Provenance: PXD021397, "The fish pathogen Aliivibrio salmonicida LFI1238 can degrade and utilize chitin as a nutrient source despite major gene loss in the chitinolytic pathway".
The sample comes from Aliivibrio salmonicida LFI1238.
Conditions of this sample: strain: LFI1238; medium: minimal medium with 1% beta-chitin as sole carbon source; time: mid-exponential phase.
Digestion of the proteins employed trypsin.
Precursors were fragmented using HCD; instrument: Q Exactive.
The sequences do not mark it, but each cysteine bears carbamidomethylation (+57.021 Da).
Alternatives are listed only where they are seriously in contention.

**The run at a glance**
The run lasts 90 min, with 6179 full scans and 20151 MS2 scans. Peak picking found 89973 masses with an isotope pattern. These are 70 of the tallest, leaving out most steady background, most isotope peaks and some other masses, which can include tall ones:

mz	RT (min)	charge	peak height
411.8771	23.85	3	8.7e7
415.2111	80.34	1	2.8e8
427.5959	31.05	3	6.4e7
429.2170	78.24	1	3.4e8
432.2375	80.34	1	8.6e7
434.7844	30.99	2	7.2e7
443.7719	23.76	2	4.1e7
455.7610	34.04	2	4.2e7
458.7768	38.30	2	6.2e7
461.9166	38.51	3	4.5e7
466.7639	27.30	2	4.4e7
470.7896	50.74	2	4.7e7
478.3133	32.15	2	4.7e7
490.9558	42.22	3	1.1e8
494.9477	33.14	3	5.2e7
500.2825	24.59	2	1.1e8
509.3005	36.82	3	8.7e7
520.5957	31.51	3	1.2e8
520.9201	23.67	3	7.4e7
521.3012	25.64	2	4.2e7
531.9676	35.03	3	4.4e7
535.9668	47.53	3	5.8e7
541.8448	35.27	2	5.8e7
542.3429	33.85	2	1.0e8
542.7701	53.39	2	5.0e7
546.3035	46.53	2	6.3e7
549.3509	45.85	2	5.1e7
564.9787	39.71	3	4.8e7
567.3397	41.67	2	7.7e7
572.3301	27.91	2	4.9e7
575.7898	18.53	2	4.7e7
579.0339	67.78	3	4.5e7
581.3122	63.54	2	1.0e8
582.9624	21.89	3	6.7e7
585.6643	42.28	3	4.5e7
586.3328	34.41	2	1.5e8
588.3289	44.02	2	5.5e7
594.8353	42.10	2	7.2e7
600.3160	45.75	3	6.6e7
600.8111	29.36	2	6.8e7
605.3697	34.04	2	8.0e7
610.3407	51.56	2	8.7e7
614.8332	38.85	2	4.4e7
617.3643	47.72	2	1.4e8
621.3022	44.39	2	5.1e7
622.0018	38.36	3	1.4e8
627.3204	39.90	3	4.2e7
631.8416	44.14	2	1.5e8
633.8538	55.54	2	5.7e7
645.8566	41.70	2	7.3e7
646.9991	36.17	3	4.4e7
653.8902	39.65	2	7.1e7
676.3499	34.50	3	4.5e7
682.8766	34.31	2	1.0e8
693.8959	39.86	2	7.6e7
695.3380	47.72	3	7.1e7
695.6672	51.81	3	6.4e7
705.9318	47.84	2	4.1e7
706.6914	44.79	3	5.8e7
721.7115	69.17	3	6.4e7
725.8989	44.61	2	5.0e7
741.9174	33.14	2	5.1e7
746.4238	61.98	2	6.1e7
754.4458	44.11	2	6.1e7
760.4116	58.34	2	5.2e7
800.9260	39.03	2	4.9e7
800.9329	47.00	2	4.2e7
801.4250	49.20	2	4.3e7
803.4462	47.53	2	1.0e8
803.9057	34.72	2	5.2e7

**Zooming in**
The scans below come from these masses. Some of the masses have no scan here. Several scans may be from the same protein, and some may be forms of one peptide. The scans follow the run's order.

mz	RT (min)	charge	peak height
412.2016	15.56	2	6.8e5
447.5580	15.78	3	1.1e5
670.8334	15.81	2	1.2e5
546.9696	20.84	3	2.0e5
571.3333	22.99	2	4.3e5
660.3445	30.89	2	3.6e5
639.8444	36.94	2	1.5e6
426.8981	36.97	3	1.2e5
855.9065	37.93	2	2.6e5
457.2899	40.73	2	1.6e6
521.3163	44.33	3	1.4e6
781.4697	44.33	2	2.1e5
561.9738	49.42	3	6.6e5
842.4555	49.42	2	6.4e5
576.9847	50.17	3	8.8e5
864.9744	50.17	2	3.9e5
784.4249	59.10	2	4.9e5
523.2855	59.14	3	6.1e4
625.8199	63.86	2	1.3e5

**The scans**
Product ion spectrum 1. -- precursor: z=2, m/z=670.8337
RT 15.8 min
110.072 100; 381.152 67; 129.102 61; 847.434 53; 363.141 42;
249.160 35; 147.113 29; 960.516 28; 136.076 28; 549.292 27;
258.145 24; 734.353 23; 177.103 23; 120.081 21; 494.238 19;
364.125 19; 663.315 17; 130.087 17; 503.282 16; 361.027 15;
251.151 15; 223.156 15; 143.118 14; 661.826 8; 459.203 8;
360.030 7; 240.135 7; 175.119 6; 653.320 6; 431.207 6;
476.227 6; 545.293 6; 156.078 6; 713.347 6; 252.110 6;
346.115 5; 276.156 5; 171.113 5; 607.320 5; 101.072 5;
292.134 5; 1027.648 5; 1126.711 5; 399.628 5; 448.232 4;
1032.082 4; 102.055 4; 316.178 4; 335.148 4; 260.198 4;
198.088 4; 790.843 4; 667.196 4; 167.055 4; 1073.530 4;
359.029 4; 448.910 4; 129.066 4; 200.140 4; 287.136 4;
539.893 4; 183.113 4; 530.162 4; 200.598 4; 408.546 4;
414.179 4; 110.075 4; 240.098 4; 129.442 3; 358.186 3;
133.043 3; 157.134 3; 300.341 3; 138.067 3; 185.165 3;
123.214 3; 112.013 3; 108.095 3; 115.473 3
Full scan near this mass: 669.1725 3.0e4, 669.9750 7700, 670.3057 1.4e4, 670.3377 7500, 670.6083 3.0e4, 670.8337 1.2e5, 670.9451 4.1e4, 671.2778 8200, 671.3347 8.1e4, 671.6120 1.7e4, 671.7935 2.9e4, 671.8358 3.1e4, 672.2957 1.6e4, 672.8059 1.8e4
Rank 1: ENHIIACGGIEK
How sure: high, 99%
Source protein: Nicotinate-nucleotide pyrophosphorylase [carboxylating] (nadC, B6ELF9)
Fragment ions: {"immonium H": 110.072, "b(3)": 381.152, "y(1)-H2O": 129.102, "y(8)": 847.434, "b(3)-H2O": 363.141, "y(1)": 147.113, "y(9)": 960.516, "y(10)^2": 549.292, "y(2)-H2O": 258.145, "y(7)": 734.353, "b(4)": 494.238, "b(3)-NH3": 364.125, "y(6)": 663.315, "y(1)-NH3": 130.087, "y(5)": 503.282, "int. HI": 251.151, "int. HI-CO": 223.156, "int. GI-CO": 143.118, "precursor-H2O^2": 661.826, "b(4)-H2O": 476.227, "int. NH": 252.110, "int. ACGG": 346.115, "y(2)": 276.156, "int. GI": 171.113, "b(5)": 607.320, "a(1)": 102.055, "immonium C(cam)": 133.043}

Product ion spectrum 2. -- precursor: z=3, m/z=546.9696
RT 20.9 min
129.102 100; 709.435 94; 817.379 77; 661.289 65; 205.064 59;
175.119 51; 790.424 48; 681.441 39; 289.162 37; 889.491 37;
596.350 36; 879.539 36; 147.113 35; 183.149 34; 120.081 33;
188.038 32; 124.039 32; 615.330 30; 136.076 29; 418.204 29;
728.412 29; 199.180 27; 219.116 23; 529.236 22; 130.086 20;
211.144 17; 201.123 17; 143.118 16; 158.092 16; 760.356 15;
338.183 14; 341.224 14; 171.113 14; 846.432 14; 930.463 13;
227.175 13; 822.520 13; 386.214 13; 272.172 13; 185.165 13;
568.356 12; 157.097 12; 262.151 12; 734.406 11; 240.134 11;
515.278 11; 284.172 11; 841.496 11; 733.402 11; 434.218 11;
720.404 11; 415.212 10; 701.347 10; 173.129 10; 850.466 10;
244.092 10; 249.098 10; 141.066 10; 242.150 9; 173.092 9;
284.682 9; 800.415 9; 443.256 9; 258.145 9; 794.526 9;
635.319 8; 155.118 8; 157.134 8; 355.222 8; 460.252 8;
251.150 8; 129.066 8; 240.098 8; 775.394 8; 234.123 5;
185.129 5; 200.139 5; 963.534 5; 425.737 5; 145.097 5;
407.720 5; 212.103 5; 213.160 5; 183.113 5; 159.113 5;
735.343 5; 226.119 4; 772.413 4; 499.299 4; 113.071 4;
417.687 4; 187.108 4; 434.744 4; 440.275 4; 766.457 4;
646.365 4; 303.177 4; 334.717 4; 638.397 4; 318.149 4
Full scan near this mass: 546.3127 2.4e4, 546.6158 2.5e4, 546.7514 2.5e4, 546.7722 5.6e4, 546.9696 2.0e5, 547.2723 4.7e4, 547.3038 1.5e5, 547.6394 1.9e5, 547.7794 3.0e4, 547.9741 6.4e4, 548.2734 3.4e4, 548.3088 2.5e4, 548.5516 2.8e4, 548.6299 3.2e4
Rank 1: ATGRPIIIGVDQEGGR
How sure: high, 99%
Source protein: Beta-hexosaminidase (nagZ, B6ERJ6)
Fragment ions: {"b(7)": 709.435, "y(8)": 817.379, "y(6)": 661.289, "y(1)": 175.119, "a(7)": 681.441, "y(3)": 289.162, "b(6)": 596.350, "b(9)": 879.539, "y(4)": 418.204, "y(5)-NH3": 529.236, "y(1)-NH3": 158.092, "y(7)": 760.356, "y(9)": 930.463, "b(8)": 822.520, "b(4)": 386.214, "a(6)": 568.356, "int. EGG": 244.092, "b(2)": 173.092, "a(8)": 794.526, "b(7)^2": 355.222, "a(2)": 145.097, "b(3)-H2O": 212.103, "b(9)^2": 440.275}

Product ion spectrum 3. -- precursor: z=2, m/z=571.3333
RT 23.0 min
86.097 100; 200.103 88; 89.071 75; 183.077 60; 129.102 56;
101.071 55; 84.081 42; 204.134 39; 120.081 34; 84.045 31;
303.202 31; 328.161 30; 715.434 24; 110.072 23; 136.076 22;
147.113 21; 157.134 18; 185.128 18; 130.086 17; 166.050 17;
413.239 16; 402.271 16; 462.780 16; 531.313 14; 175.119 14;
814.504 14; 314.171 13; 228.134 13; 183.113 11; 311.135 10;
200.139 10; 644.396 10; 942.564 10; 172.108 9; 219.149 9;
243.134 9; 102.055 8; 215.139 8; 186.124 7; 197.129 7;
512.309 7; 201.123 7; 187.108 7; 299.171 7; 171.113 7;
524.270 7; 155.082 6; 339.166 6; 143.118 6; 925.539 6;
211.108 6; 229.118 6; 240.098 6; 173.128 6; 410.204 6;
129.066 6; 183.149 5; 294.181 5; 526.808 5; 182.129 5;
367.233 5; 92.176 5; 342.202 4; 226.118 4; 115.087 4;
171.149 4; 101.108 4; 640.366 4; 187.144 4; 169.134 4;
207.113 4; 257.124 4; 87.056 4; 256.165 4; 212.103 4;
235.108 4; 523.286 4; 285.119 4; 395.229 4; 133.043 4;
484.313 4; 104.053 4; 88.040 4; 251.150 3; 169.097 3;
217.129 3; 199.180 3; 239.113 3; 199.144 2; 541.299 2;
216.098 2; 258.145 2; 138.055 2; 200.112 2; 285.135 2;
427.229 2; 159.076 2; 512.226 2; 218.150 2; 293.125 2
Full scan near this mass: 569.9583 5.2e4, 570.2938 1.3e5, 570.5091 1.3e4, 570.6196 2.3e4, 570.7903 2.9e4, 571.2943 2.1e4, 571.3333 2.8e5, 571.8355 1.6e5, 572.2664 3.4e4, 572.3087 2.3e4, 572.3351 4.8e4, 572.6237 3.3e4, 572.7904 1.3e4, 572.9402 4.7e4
Rank 1: AQQVALEVVGK
How sure: high, 99%
Source protein: tRNA modification GTPase MnmE (mnmE, B6EP39)
Fragment ions: {"immonium L/I": 86.097, "b(2)": 200.103, "b(2)-NH3": 183.077, "y(1)-H2O": 129.102, "immonium Q": 101.071, "immonium K-NH3": 84.081, "y(2)": 204.134, "immonium E-H2O": 84.045, "y(3)": 303.202, "b(3)": 328.161, "y(7)": 715.434, "y(1)": 147.113, "int. AL-CO": 157.134, "int. AL": 185.128, "y(1)-NH3": 130.086, "int. VALE": 413.239, "y(4)": 402.271, "y(9)-H2O^2": 462.780, "y(5)": 531.313, "y(8)": 814.504, "int. ALE": 314.171, "int. QV": 228.134, "b(3)-NH3": 311.135, "int. QV-CO": 200.139, "y(6)": 644.396, "y(9)": 942.564, "a(2)": 172.108, "int. LE": 243.134, "immonium E": 102.055, "int. LE-CO": 215.139, "y(2)-H2O": 186.124, "int. EV-CO": 201.123, "y(2)-NH3": 187.108, "int. QVA": 299.171, "int. VA": 171.113, "int. VA-CO": 143.118, "y(9)-NH3": 925.539, "int. EV-H2O": 211.108, "int. EV": 229.118, "b(4)-NH3": 410.204, "y(10)-H2O^2": 526.808, "int. LEV": 342.202, "int. VV-CO": 171.149, "immonium K": 101.108, "int. QQ": 257.124, "int. VVG": 256.165, "int. VV": 199.144, "b(4)": 427.229}

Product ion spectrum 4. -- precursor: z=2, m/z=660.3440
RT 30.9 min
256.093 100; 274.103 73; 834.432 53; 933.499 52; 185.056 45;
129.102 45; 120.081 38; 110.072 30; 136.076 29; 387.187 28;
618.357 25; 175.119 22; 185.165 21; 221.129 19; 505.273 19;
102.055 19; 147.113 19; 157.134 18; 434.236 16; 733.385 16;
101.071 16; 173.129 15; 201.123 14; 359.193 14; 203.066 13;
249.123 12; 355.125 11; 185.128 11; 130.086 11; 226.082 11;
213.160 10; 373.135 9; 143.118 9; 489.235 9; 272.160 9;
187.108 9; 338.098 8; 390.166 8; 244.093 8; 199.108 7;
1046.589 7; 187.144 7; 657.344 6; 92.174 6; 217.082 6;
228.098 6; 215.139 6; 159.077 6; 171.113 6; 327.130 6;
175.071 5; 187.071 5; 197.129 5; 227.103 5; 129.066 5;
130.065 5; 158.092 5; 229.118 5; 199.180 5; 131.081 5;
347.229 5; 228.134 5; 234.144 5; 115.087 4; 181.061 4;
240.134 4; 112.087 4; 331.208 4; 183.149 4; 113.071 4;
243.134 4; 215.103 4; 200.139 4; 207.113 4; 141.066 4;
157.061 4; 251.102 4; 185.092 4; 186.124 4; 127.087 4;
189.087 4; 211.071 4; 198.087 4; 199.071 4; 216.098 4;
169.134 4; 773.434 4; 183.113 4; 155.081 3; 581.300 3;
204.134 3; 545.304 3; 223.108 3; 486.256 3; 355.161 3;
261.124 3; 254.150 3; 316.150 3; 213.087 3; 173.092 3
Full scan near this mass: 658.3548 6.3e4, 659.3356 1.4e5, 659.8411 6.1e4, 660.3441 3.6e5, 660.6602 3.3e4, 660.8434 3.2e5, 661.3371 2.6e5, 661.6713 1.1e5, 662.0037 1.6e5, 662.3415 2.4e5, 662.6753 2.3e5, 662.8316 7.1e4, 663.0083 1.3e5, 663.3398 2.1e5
Rank 1: DSAIVTDIAGTTR
How sure: high, 99%
Source protein: tRNA modification GTPase MnmE (mnmE, B6EP39)
Fragment ions: {"b(3)-H2O": 256.093, "b(3)": 274.103, "y(8)": 834.432, "y(9)": 933.499, "b(2)-H2O": 185.056, "b(4)": 387.187, "y(6)": 618.357, "y(1)": 175.119, "int. IV-CO": 185.165, "y(5)": 505.273, "int. AI-CO": 157.134, "y(4)": 434.236, "y(7)": 733.385, "int. AG-CO": 101.071, "int. VT-CO": 173.129, "int. VT": 201.123, "a(4)": 359.193, "b(2)": 203.066, "int. AI": 185.128, "int. IV": 213.160, "int. SAI": 272.160, "y(10)": 1046.589, "int. TD": 217.082, "int. SA": 159.077, "a(2)": 175.071, "int. AG": 129.066, "y(1)-NH3": 158.092, "int. DI": 229.118, "int. SA-CO": 131.081, "immonium R-NH3": 112.087, "int. SA-H2O": 141.066, "int. TD-CO": 189.087, "int. TD-H2O": 199.071, "int. VT-H2O": 183.113, "b(5)": 486.256, "int. SAI-H2O": 254.150, "int. VTD": 316.150}

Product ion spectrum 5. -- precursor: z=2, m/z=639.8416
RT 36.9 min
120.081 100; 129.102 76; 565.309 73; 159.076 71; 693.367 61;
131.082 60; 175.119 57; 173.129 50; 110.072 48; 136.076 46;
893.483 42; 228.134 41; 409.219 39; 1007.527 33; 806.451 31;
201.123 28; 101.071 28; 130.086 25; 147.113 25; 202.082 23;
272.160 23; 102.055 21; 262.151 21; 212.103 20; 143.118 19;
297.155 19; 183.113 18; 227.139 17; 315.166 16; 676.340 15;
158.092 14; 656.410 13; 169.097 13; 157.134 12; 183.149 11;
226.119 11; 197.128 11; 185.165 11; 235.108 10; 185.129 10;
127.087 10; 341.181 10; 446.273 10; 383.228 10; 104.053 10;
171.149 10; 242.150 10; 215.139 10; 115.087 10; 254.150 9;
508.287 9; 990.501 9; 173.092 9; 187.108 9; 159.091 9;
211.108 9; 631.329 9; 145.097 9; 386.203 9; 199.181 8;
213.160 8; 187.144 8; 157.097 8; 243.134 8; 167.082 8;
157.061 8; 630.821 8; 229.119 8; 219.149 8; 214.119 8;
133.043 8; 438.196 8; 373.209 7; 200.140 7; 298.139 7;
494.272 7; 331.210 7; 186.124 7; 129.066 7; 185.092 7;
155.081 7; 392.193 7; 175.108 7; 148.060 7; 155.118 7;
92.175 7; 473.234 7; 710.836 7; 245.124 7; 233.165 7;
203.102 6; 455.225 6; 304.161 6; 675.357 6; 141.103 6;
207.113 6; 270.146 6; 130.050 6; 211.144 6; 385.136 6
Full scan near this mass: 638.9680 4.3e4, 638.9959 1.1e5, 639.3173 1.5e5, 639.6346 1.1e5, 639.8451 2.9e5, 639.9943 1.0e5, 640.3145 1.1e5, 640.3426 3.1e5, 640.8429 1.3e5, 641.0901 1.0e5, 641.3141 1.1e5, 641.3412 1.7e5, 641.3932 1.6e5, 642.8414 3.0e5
Rank 1: SALNSLQGVFSR
How sure: high, 99%
Source protein: tRNA modification GTPase MnmE (mnmE, B6EP39)
Fragment ions: {"immonium F": 120.081, "int. GV-CO": 129.102, "y(5)": 565.309, "b(2)": 159.076, "y(6)": 693.367, "a(2)": 131.082, "y(1)": 175.119, "int. SL-CO": 173.129, "y(8)": 893.483, "int. LN": 228.134, "y(3)": 409.219, "y(9)": 1007.527, "y(7)": 806.451, "int. SL": 201.123, "immonium Q": 101.071, "int. NS": 202.082, "b(3)": 272.160, "y(2)": 262.151, "int. LNS-H2O": 297.155, "int. SL-H2O": 183.113, "int. LNS": 315.166, "y(6)-NH3": 676.340, "y(1)-NH3": 158.092, "int. AL-CO": 157.134, "int. FS": 235.108, "int. AL": 185.129, "int. LQ": 242.150, "b(3)-H2O": 254.150, "y(4)": 508.287, "y(9)-NH3": 990.501, "precursor-NH3^2": 631.329, "b(4)": 386.203, "int. GV": 157.097, "int. LN-CO": 200.140, "y(3)-NH3": 392.193, "b(5)": 473.234, "y(2)-NH3": 245.124, "b(5)-H2O": 455.225, "y(6)-H2O": 675.357, "int. FS-CO": 207.113}

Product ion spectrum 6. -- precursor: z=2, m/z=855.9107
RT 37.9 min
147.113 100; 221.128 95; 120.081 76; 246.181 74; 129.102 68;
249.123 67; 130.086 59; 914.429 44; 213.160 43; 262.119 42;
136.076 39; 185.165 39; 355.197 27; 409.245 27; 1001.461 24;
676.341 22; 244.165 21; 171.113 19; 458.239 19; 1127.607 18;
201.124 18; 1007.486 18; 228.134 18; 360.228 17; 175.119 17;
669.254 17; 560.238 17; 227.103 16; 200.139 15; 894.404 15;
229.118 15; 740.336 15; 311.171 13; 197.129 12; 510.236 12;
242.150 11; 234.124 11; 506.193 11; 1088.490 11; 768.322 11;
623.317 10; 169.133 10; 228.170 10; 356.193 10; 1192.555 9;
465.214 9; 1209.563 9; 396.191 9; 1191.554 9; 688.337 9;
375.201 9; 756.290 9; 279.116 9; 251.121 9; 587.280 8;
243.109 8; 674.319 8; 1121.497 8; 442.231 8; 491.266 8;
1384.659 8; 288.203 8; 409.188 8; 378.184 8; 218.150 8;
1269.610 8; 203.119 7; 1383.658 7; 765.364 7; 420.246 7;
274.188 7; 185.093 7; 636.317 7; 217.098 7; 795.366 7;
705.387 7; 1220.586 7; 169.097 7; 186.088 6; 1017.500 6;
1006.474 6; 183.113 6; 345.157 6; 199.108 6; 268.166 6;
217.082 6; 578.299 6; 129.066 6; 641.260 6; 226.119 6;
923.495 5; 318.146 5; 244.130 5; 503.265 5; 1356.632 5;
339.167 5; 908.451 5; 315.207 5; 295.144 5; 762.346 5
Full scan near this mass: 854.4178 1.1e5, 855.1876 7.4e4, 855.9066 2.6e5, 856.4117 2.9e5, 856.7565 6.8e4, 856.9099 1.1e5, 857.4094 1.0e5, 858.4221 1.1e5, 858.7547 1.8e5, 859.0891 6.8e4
Rank 1: VLFMVDGTTTDATDPK
How sure: fairly high, 90%
Source protein: tRNA modification GTPase MnmE (mnmE, B6EP39)
Fragment ions: {"y(1)": 147.113, "immonium F": 120.081, "y(1)-H2O": 129.102, "y(1)-NH3": 130.086, "b(2)": 213.160, "a(2)": 185.165, "y(2)": 244.165, "b(3)": 360.228, "y(11)": 1121.497, "y(4)-H2O": 442.231, "b(4)": 491.266, "int. FMV": 378.184, "y(10)": 1006.474}

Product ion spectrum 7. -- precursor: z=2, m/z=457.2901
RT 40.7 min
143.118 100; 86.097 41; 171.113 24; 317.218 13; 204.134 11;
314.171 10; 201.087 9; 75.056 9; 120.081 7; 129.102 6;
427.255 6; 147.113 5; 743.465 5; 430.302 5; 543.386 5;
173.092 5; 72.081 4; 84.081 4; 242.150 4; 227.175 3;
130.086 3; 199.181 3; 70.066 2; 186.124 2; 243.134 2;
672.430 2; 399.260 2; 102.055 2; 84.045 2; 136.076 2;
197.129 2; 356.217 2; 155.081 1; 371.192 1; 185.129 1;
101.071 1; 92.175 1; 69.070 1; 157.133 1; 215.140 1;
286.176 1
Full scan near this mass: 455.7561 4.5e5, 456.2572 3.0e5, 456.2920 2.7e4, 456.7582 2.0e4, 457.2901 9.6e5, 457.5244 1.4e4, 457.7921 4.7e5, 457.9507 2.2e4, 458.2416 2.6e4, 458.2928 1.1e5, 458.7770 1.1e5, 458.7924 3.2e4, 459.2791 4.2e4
Rank 1: GIAEIILGK
How sure: high, 99%
Source protein: Replicative DNA helicase (dnaB, B6ELK5)
Fragment ions: {"a(2)": 143.118, "immonium L/I": 86.097, "b(2)": 171.113, "y(3)": 317.218, "y(2)": 204.134, "int. IAE": 314.171, "int. AE": 201.087, "y(1)-H2O": 129.102, "int. IAEI": 427.255, "y(1)": 147.113, "y(7)": 743.465, "y(4)": 430.302, "y(5)": 543.386, "int. AE-CO": 173.092, "immonium K-NH3": 84.081, "b(3)": 242.150, "int. II": 227.175, "y(1)-NH3": 130.086, "int. II-CO": 199.181, "y(2)-H2O": 186.124, "int. EI": 243.134, "y(6)": 672.430, "immonium E": 102.055, "immonium E-H2O": 84.045, "int. EII": 356.217, "b(4)": 371.192, "int. IA": 185.129, "int. IA-CO": 157.133, "int. EI-CO": 215.140}

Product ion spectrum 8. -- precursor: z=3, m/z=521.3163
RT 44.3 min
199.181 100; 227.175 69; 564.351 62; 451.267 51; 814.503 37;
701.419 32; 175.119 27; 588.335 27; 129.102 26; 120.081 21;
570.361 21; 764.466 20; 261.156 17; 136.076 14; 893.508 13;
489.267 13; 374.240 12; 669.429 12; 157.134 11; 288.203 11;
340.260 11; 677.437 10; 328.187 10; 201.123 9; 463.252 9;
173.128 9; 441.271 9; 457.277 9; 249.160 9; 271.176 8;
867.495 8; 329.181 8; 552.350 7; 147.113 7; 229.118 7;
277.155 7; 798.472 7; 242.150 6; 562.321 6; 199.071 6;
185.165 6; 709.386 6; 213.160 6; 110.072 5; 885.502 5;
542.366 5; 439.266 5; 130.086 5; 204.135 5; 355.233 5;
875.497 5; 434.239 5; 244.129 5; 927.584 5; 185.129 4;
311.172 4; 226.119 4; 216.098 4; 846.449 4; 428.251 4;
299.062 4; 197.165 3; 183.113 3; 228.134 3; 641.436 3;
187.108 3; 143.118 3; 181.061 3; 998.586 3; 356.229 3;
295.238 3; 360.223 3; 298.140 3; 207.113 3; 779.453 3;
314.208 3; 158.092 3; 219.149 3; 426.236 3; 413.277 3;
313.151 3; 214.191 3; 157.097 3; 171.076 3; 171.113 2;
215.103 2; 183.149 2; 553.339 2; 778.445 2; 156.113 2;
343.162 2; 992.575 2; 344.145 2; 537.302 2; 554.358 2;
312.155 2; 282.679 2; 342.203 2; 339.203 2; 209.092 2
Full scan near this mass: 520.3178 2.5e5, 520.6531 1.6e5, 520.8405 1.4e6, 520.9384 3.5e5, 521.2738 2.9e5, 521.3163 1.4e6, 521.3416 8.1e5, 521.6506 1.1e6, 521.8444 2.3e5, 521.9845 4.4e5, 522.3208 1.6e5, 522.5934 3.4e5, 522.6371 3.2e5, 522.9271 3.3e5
Rank 1: KINTLVESLIYLR
How sure: high, 99%
Source protein: tRNA modification GTPase MnmE (mnmE, B6EP39)
Fragment ions: {"y(4)": 564.351, "y(3)": 451.267, "y(1)": 175.119, "b(5)": 570.361, "y(6)": 764.466, "immonium Y": 136.076, "y(7)": 893.508, "b(6)": 669.429, "y(2)": 288.203, "y(5)": 677.437, "b(4)": 457.277, "y(2)-NH3": 271.176, "b(8)-H2O": 867.495, "int. INT": 329.181, "b(5)-H2O": 552.350, "b(7)": 798.472, "b(8)": 885.502, "a(5)": 542.366, "b(4)-H2O": 439.266, "y(7)-H2O": 875.497, "y(3)-NH3": 434.239, "int. INT-H2O": 311.172, "int. NTLV": 428.251, "a(6)": 641.436, "b(9)": 998.586, "b(3)": 356.229, "int. TLV": 314.208, "y(1)-NH3": 158.092, "a(2)": 214.191, "y(9)^2": 553.339, "y(8)": 992.575, "y(4)^2": 282.679, "int. LVE": 342.203, "b(3)-NH3": 339.203}
Likely co-fragmented peptide: LLILVDLNK, charge 2, m/z 520.84; its peaks: y(1) 147.113, b(2) 227.175, y(2) 261.156, b(3) 340.260, y(3) 374.240, y(4) 489.267, y(5) 588.335, y(6) 701.419, y(7) 814.503, y(8) 927.584

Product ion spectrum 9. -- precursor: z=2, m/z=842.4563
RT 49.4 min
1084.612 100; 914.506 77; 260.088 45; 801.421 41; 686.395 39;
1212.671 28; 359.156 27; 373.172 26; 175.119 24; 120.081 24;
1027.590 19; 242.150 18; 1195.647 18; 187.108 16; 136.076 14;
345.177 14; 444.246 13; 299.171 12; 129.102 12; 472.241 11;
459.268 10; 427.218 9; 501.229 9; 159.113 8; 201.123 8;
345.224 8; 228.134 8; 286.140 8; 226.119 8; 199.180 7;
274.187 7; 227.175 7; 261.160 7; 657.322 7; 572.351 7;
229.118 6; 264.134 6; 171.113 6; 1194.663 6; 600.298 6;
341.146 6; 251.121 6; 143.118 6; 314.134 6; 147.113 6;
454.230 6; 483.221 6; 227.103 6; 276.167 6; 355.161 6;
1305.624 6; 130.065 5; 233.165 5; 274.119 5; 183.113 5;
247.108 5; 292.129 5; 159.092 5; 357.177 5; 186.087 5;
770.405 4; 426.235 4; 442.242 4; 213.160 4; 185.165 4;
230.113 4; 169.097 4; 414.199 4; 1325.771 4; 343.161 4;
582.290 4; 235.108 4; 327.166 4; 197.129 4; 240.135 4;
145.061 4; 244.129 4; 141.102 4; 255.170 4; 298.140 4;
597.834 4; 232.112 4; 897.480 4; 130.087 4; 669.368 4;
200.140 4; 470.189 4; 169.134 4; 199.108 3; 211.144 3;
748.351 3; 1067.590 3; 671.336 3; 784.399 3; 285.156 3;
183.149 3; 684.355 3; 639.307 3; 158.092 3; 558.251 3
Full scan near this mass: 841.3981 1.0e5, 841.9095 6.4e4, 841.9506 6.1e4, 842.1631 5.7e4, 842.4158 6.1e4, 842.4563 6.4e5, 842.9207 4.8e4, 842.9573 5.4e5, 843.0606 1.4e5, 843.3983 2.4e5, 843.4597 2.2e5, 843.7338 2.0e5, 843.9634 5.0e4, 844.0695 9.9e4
Rank 1: VSGDLQGIIDNLNAVR
How sure: high, 99%
Source protein: tRNA modification GTPase MnmE (mnmE, B6EP39)
Fragment ions: {"y(10)": 1084.612, "y(8)": 914.506, "int. SGD": 260.088, "y(7)": 801.421, "y(6)": 686.395, "y(11)": 1212.671, "b(4)": 359.156, "int. SGDL": 373.172, "y(1)": 175.119, "y(9)": 1027.590, "int. LQ": 242.150, "y(11)-NH3": 1195.647, "b(2)": 187.108, "a(5)": 444.246, "int. LQG": 299.171, "b(5)": 472.241, "y(4)": 459.268, "a(2)": 159.113, "int. DL-CO": 201.123, "y(3)": 345.224, "int. NL": 228.134, "int. GDL": 286.140, "b(3)-H2O": 226.119, "int. II-CO": 199.180, "y(2)": 274.187, "int. II": 227.175, "b(7)": 657.322, "y(5)": 572.351, "int. DL": 229.118, "int. GI": 171.113, "y(11)-H2O": 1194.663, "b(6)": 600.298, "b(4)-H2O": 341.146, "int. GI-CO": 143.118, "b(5)-H2O": 454.230, "int. DLQ": 357.177, "int. QG": 186.087, "b(8)": 770.405, "y(4)-NH3": 442.242, "b(2)-H2O": 169.097, "int. GDLQ": 414.199, "int. IDN": 343.161, "b(6)-H2O": 582.290, "int. SG": 145.061, "b(3)": 244.129, "y(11)-H2O^2": 597.834, "y(8)-NH3": 897.480, "y(6)-NH3": 669.368, "int. NL-CO": 200.140, "y(10)-NH3": 1067.590, "y(7)-NH3": 784.399, "int. NAV": 285.156, "b(7)-H2O": 639.307, "y(1)-NH3": 158.092}

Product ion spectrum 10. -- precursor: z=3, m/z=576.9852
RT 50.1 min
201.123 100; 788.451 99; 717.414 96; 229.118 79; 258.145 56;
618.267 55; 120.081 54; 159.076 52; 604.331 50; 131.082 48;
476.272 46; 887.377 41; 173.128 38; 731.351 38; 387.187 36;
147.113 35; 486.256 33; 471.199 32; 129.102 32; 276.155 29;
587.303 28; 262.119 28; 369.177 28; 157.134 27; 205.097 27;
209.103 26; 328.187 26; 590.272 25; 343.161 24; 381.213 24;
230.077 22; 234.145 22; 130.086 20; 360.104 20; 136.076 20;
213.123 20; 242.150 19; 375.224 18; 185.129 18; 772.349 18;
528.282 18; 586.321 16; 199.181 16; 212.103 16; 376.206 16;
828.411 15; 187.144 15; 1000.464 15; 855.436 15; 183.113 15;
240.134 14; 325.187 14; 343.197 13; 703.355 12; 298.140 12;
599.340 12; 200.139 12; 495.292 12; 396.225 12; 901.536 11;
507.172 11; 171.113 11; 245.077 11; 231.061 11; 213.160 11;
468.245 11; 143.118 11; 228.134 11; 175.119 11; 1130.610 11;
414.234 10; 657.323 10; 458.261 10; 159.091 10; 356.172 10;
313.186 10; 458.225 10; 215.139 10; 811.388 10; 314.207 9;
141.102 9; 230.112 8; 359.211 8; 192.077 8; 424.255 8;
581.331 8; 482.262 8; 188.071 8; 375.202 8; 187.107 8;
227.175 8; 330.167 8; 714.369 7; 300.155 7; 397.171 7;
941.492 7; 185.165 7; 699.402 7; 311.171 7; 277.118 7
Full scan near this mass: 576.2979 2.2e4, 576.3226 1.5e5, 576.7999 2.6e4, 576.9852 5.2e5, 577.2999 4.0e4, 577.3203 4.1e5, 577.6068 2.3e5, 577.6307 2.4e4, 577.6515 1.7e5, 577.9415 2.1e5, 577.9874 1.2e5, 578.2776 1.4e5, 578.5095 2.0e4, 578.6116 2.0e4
Rank 1: SAVEVLDNLAIQTVEK
How sure: high, 99%
Source protein: Beta-hexosaminidase (nagZ, B6ERJ6)
Fragment ions: {"y(7)": 788.451, "y(6)": 717.414, "b(3)": 258.145, "b(2)": 159.076, "y(5)": 604.331, "a(2)": 131.082, "y(4)": 476.272, "b(4)": 387.187, "y(1)": 147.113, "b(5)": 486.256, "y(1)-H2O": 129.102, "y(2)": 276.155, "y(5)-NH3": 587.303, "b(4)-H2O": 369.177, "int. VEV": 328.187, "int. LDN": 343.161, "y(1)-NH3": 130.086, "y(3)": 375.224, "y(5)-H2O": 586.321, "b(8)": 828.411, "b(3)-H2O": 240.134, "int. IQT-H2O": 325.187, "int. IQT": 343.197, "b(6)": 599.340, "y(8)": 901.536, "b(5)-H2O": 468.245, "y(10)": 1130.610, "int. AIQT": 414.234, "y(4)-H2O": 458.261, "int. AIQ": 313.186, "int. QTVE": 458.225, "b(8)-NH3": 811.388, "y(6)^2": 359.211, "b(6)-H2O": 581.331, "int. TVE": 330.167, "b(7)": 714.369, "int. AVE": 300.155, "b(9)": 941.492, "y(6)-H2O": 699.402}

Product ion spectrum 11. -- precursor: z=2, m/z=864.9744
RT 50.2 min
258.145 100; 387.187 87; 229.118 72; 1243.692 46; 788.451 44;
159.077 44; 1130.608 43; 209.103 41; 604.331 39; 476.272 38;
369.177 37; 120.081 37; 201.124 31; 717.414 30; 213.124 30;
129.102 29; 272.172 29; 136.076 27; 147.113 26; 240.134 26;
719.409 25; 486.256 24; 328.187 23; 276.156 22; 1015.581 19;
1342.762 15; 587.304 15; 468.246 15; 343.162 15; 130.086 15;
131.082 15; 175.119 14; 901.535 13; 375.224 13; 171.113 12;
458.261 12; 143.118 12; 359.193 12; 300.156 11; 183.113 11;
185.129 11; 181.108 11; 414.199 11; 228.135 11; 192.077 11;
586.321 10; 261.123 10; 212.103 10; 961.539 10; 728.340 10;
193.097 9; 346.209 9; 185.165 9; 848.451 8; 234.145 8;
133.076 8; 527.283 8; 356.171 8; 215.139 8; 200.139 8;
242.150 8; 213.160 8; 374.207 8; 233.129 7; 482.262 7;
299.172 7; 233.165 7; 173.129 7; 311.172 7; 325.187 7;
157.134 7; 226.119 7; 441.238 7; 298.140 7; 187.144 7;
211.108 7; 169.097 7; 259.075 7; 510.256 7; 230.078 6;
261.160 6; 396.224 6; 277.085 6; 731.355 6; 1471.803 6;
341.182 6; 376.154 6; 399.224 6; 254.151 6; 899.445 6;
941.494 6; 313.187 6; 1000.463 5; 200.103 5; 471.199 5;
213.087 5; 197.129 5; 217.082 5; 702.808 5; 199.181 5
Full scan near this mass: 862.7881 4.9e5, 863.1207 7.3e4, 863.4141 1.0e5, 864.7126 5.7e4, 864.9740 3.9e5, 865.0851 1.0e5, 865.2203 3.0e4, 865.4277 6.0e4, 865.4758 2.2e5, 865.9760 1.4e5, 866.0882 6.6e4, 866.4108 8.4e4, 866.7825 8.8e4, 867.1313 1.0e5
Same neutral mass as scan 10, in a different charge state and at about the same time. Shared peaks include scan 10's y(2), y(3), y(4), y(5), y(6), y(7), y(8) and y(10).
Rank 1: SAVEVLDNLAIQTVEK
How sure: high, 99%
Source protein: Beta-hexosaminidase (nagZ, B6ERJ6)
Fragment ions: {"b(3)": 258.145, "b(4)": 387.187, "int. VE": 229.118, "y(11)": 1243.692, "y(7)": 788.451, "b(2)": 159.077, "y(10)": 1130.608, "y(5)": 604.331, "y(4)": 476.272, "b(4)-H2O": 369.177, "int. TV": 201.124, "y(6)": 717.414, "y(1)-H2O": 129.102, "y(1)": 147.113, "b(3)-H2O": 240.134, "b(5)": 486.256, "int. VEV": 328.187, "y(2)": 276.156, "y(9)": 1015.581, "y(12)": 1342.762, "y(5)-NH3": 587.304, "b(5)-H2O": 468.246, "int. LDN": 343.162, "y(1)-NH3": 130.086, "a(2)": 131.082, "y(8)": 901.535, "y(3)": 375.224, "int. AV": 171.113, "y(4)-H2O": 458.261, "int. AV-CO": 143.118, "a(4)": 359.193, "int. AVE": 300.156, "int. TV-H2O": 183.113, "int. LA": 185.129, "int. DNLA": 414.199, "int. NL": 228.135, "y(5)-H2O": 586.321, "int. VL-CO": 185.165, "int. NL-CO": 200.139, "int. IQ": 242.150, "int. VL": 213.160, "int. NLA": 299.172, "int. TV-CO": 173.129, "int. LA-CO": 157.134, "int. VE-H2O": 211.108, "int. DN": 230.078, "y(13)": 1471.803, "int. AVEV": 399.224, "b(9)": 941.494, "int. AIQ": 313.187}

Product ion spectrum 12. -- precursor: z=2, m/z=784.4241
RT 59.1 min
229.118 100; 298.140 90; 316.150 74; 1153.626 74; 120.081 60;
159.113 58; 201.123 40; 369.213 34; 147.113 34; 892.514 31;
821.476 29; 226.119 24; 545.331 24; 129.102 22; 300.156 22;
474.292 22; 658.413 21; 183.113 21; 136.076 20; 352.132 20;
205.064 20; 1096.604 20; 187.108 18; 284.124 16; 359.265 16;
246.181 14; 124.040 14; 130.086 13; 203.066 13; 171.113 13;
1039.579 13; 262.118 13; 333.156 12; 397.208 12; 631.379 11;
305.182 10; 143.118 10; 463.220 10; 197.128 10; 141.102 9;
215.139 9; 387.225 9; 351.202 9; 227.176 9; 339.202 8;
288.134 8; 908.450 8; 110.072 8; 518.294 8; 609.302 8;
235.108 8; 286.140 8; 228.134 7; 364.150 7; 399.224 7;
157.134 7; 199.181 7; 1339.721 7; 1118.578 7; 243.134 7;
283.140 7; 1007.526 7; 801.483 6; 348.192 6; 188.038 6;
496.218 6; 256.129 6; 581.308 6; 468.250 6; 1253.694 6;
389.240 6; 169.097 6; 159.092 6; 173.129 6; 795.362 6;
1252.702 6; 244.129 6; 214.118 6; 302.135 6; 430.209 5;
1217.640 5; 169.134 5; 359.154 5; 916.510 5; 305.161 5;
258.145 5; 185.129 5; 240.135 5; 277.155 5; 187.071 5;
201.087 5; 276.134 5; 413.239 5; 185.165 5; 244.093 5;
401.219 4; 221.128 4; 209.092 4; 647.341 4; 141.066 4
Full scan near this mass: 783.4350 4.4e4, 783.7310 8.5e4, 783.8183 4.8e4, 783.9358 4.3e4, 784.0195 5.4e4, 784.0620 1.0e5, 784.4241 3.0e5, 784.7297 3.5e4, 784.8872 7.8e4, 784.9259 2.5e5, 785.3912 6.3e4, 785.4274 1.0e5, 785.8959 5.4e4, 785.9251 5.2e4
Rank 1: LDSVGGFAYLADLVK
How sure: high, 99%
Source protein: Replicative DNA helicase (dnaB, B6ELK5)
Fragment ions: {"b(2)": 229.118, "b(3)-H2O": 298.140, "b(3)": 316.150, "y(11)": 1153.626, "immonium F": 120.081, "int. SV-CO": 159.113, "a(2)": 201.123, "y(1)": 147.113, "y(8)": 892.514, "y(7)": 821.476, "int. SVG-H2O": 226.119, "y(5)": 545.331, "y(1)-H2O": 129.102, "int. LAD": 300.156, "y(4)": 474.292, "y(6)": 658.413, "immonium Y": 136.076, "y(10)": 1096.604, "int. SV": 187.108, "int. DSV-H2O": 284.124, "y(3)": 359.265, "y(2)": 246.181, "y(1)-NH3": 130.086, "int. DS": 203.066, "y(9)": 1039.579, "int. GGF": 262.118, "int. GGFA": 333.156, "b(4)-H2O": 397.208, "int. YLAD": 463.220, "int. AY": 235.108, "int. ADLV": 399.224, "int. LA-CO": 157.134, "y(13)": 1339.721, "int. AYL": 348.192, "y(12)+i": 1253.694, "int. SV-H2O": 169.097, "y(12)": 1252.702, "int. SVG": 244.129, "int. VGG": 214.118, "int. DSV": 302.135, "int. DSVG": 359.154, "int. LA": 185.129, "int. YL": 277.155, "int. AD": 187.071, "int. GFA": 276.134, "int. LADL": 413.239}
Likely co-fragmented peptide: M(ox)GFVDDVTWILEK, charge 2, m/z 784.89; its peaks: b(2) 205.064, b(3) 352.132, y(3) 389.240, y(9) 1118.578, y(10) 1217.640

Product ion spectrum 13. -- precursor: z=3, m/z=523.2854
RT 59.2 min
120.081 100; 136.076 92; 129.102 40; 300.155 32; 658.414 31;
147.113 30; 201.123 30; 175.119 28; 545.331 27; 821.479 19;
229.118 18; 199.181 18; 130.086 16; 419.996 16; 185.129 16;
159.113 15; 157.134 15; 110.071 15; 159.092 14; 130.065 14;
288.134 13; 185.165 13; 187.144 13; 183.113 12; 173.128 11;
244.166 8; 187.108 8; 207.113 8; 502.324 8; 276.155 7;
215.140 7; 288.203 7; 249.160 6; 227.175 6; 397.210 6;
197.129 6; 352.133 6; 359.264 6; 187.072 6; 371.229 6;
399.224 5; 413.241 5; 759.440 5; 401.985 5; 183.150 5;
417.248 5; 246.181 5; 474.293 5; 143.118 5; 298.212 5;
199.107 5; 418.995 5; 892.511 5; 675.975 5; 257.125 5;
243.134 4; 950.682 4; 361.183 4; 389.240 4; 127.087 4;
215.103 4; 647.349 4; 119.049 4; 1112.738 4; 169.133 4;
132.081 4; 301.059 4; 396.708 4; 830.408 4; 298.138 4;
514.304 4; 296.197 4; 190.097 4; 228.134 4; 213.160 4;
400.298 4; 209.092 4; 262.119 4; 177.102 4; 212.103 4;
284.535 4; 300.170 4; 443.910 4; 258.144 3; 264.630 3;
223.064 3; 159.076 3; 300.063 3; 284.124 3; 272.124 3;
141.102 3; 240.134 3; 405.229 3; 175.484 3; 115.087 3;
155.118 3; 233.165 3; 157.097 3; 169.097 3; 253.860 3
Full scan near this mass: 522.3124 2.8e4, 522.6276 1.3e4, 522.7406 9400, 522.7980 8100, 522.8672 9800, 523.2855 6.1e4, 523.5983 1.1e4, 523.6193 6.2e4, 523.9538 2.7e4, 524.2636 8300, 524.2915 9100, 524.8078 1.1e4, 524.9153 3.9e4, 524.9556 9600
Same neutral mass as scan 12, at another charge and at about the same time. Recurring here: scan 12's y(1), y(2), y(3), y(4), y(5), y(6), y(7) and y(8).
Rank 1: LDSVGGFAYLADLVK
How sure: high, 99%
Source protein: Replicative DNA helicase (dnaB, B6ELK5)
Fragment ions: {"immonium F": 120.081, "immonium Y": 136.076, "y(1)-H2O": 129.102, "int. LAD": 300.155, "y(6)": 658.414, "y(1)": 147.113, "a(2)": 201.123, "y(5)": 545.331, "y(7)": 821.479, "b(2)": 229.118, "y(1)-NH3": 130.086, "b(4)-H2O": 397.210, "y(3)": 359.264, "int. ADLV": 399.224, "int. LADL": 413.241, "y(2)": 246.181, "y(4)": 474.293, "y(8)": 892.511, "b(3)-H2O": 298.138, "int. GGF": 262.119}

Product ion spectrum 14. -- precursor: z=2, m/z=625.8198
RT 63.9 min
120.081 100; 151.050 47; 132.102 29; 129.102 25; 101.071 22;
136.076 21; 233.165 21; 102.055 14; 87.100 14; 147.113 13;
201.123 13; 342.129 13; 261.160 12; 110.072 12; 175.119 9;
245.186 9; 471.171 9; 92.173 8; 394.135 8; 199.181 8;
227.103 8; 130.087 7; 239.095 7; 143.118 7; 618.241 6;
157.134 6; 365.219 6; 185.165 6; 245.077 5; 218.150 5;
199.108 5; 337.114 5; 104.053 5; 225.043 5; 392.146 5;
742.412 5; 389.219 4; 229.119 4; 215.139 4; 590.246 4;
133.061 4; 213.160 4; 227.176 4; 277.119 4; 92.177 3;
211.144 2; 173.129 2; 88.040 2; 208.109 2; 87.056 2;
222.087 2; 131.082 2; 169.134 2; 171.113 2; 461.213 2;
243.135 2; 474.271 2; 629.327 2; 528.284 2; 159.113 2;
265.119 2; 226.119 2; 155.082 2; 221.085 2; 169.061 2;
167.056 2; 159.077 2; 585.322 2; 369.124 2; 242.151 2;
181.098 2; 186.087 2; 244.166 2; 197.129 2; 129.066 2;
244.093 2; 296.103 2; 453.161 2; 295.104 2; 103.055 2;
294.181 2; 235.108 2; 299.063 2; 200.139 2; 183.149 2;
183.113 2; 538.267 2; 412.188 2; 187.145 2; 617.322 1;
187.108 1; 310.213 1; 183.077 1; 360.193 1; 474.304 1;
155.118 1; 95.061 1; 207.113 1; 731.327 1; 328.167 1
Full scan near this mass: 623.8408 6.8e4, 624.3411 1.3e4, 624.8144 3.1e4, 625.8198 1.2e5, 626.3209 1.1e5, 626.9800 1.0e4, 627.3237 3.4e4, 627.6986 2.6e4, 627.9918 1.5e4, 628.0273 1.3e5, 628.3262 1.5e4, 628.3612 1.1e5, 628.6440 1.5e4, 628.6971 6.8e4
Rank 1: FLQPEDEFLI
How sure: fairly high, 90%
Source protein: Pimeloyl-[acyl-carrier protein] methyl ester esterase (bioH, B6EPQ0)
Fragment ions: {"immonium F": 120.081, "y(1)": 132.102, "immonium Q": 101.071, "a(2)": 233.165, "immonium E": 102.055, "int. PED": 342.129, "b(2)": 261.160, "y(2)": 245.186, "int. PEDE": 471.171, "int. PEDEF": 618.241, "int. DEF": 392.146, "b(3)": 389.219, "y(2)-H2O": 227.176, "immonium D": 88.040, "int. PEDEFL": 731.327}

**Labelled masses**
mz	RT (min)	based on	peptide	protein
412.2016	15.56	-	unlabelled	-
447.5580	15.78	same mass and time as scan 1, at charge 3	ENHIIACGGIEK	nadC
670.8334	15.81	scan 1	ENHIIACGGIEK	nadC
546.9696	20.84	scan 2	ATGRPIIIGVDQEGGR	nagZ
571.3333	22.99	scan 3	AQQVALEVVGK	mnmE
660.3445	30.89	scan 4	DSAIVTDIAGTTR	mnmE
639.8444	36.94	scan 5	SALNSLQGVFSR	mnmE
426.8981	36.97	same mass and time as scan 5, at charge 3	SALNSLQGVFSR	mnmE
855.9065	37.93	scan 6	VLFMVDGTTTDATDPK	mnmE
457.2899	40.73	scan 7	GIAEIILGK	dnaB
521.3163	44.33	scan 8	KINTLVESLIYLR	mnmE
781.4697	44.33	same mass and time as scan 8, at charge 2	KINTLVESLIYLR	mnmE
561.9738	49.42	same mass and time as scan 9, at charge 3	VSGDLQGIIDNLNAVR	mnmE
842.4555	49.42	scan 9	VSGDLQGIIDNLNAVR	mnmE
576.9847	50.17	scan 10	SAVEVLDNLAIQTVEK	nagZ
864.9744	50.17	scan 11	SAVEVLDNLAIQTVEK	nagZ
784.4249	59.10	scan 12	LDSVGGFAYLADLVK	dnaB
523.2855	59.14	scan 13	LDSVGGFAYLADLVK	dnaB
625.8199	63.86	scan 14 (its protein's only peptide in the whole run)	FLQPEDEFLI	bioH (rests on one peptide)

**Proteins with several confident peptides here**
- Scans 2, 10 and 11: 2 peptides of Beta-hexosaminidase (nagZ, B6ERJ6). These scans cover residues 52-67 and 279-294 of its 331 residues.
- Scans 3, 4, 5, 6, 8 and 9: 6 peptides of tRNA modification GTPase MnmE (mnmE, B6EP39). These scans cover residues 30-40, 144-168, 190-205, 241-253 and 300-315 of its 455 residues.
- Scans 7, 12 and 13: 2 peptides of Replicative DNA helicase (dnaB, B6ELK5). These scans cover residues 91-105 and 426-434 of its 465 residues.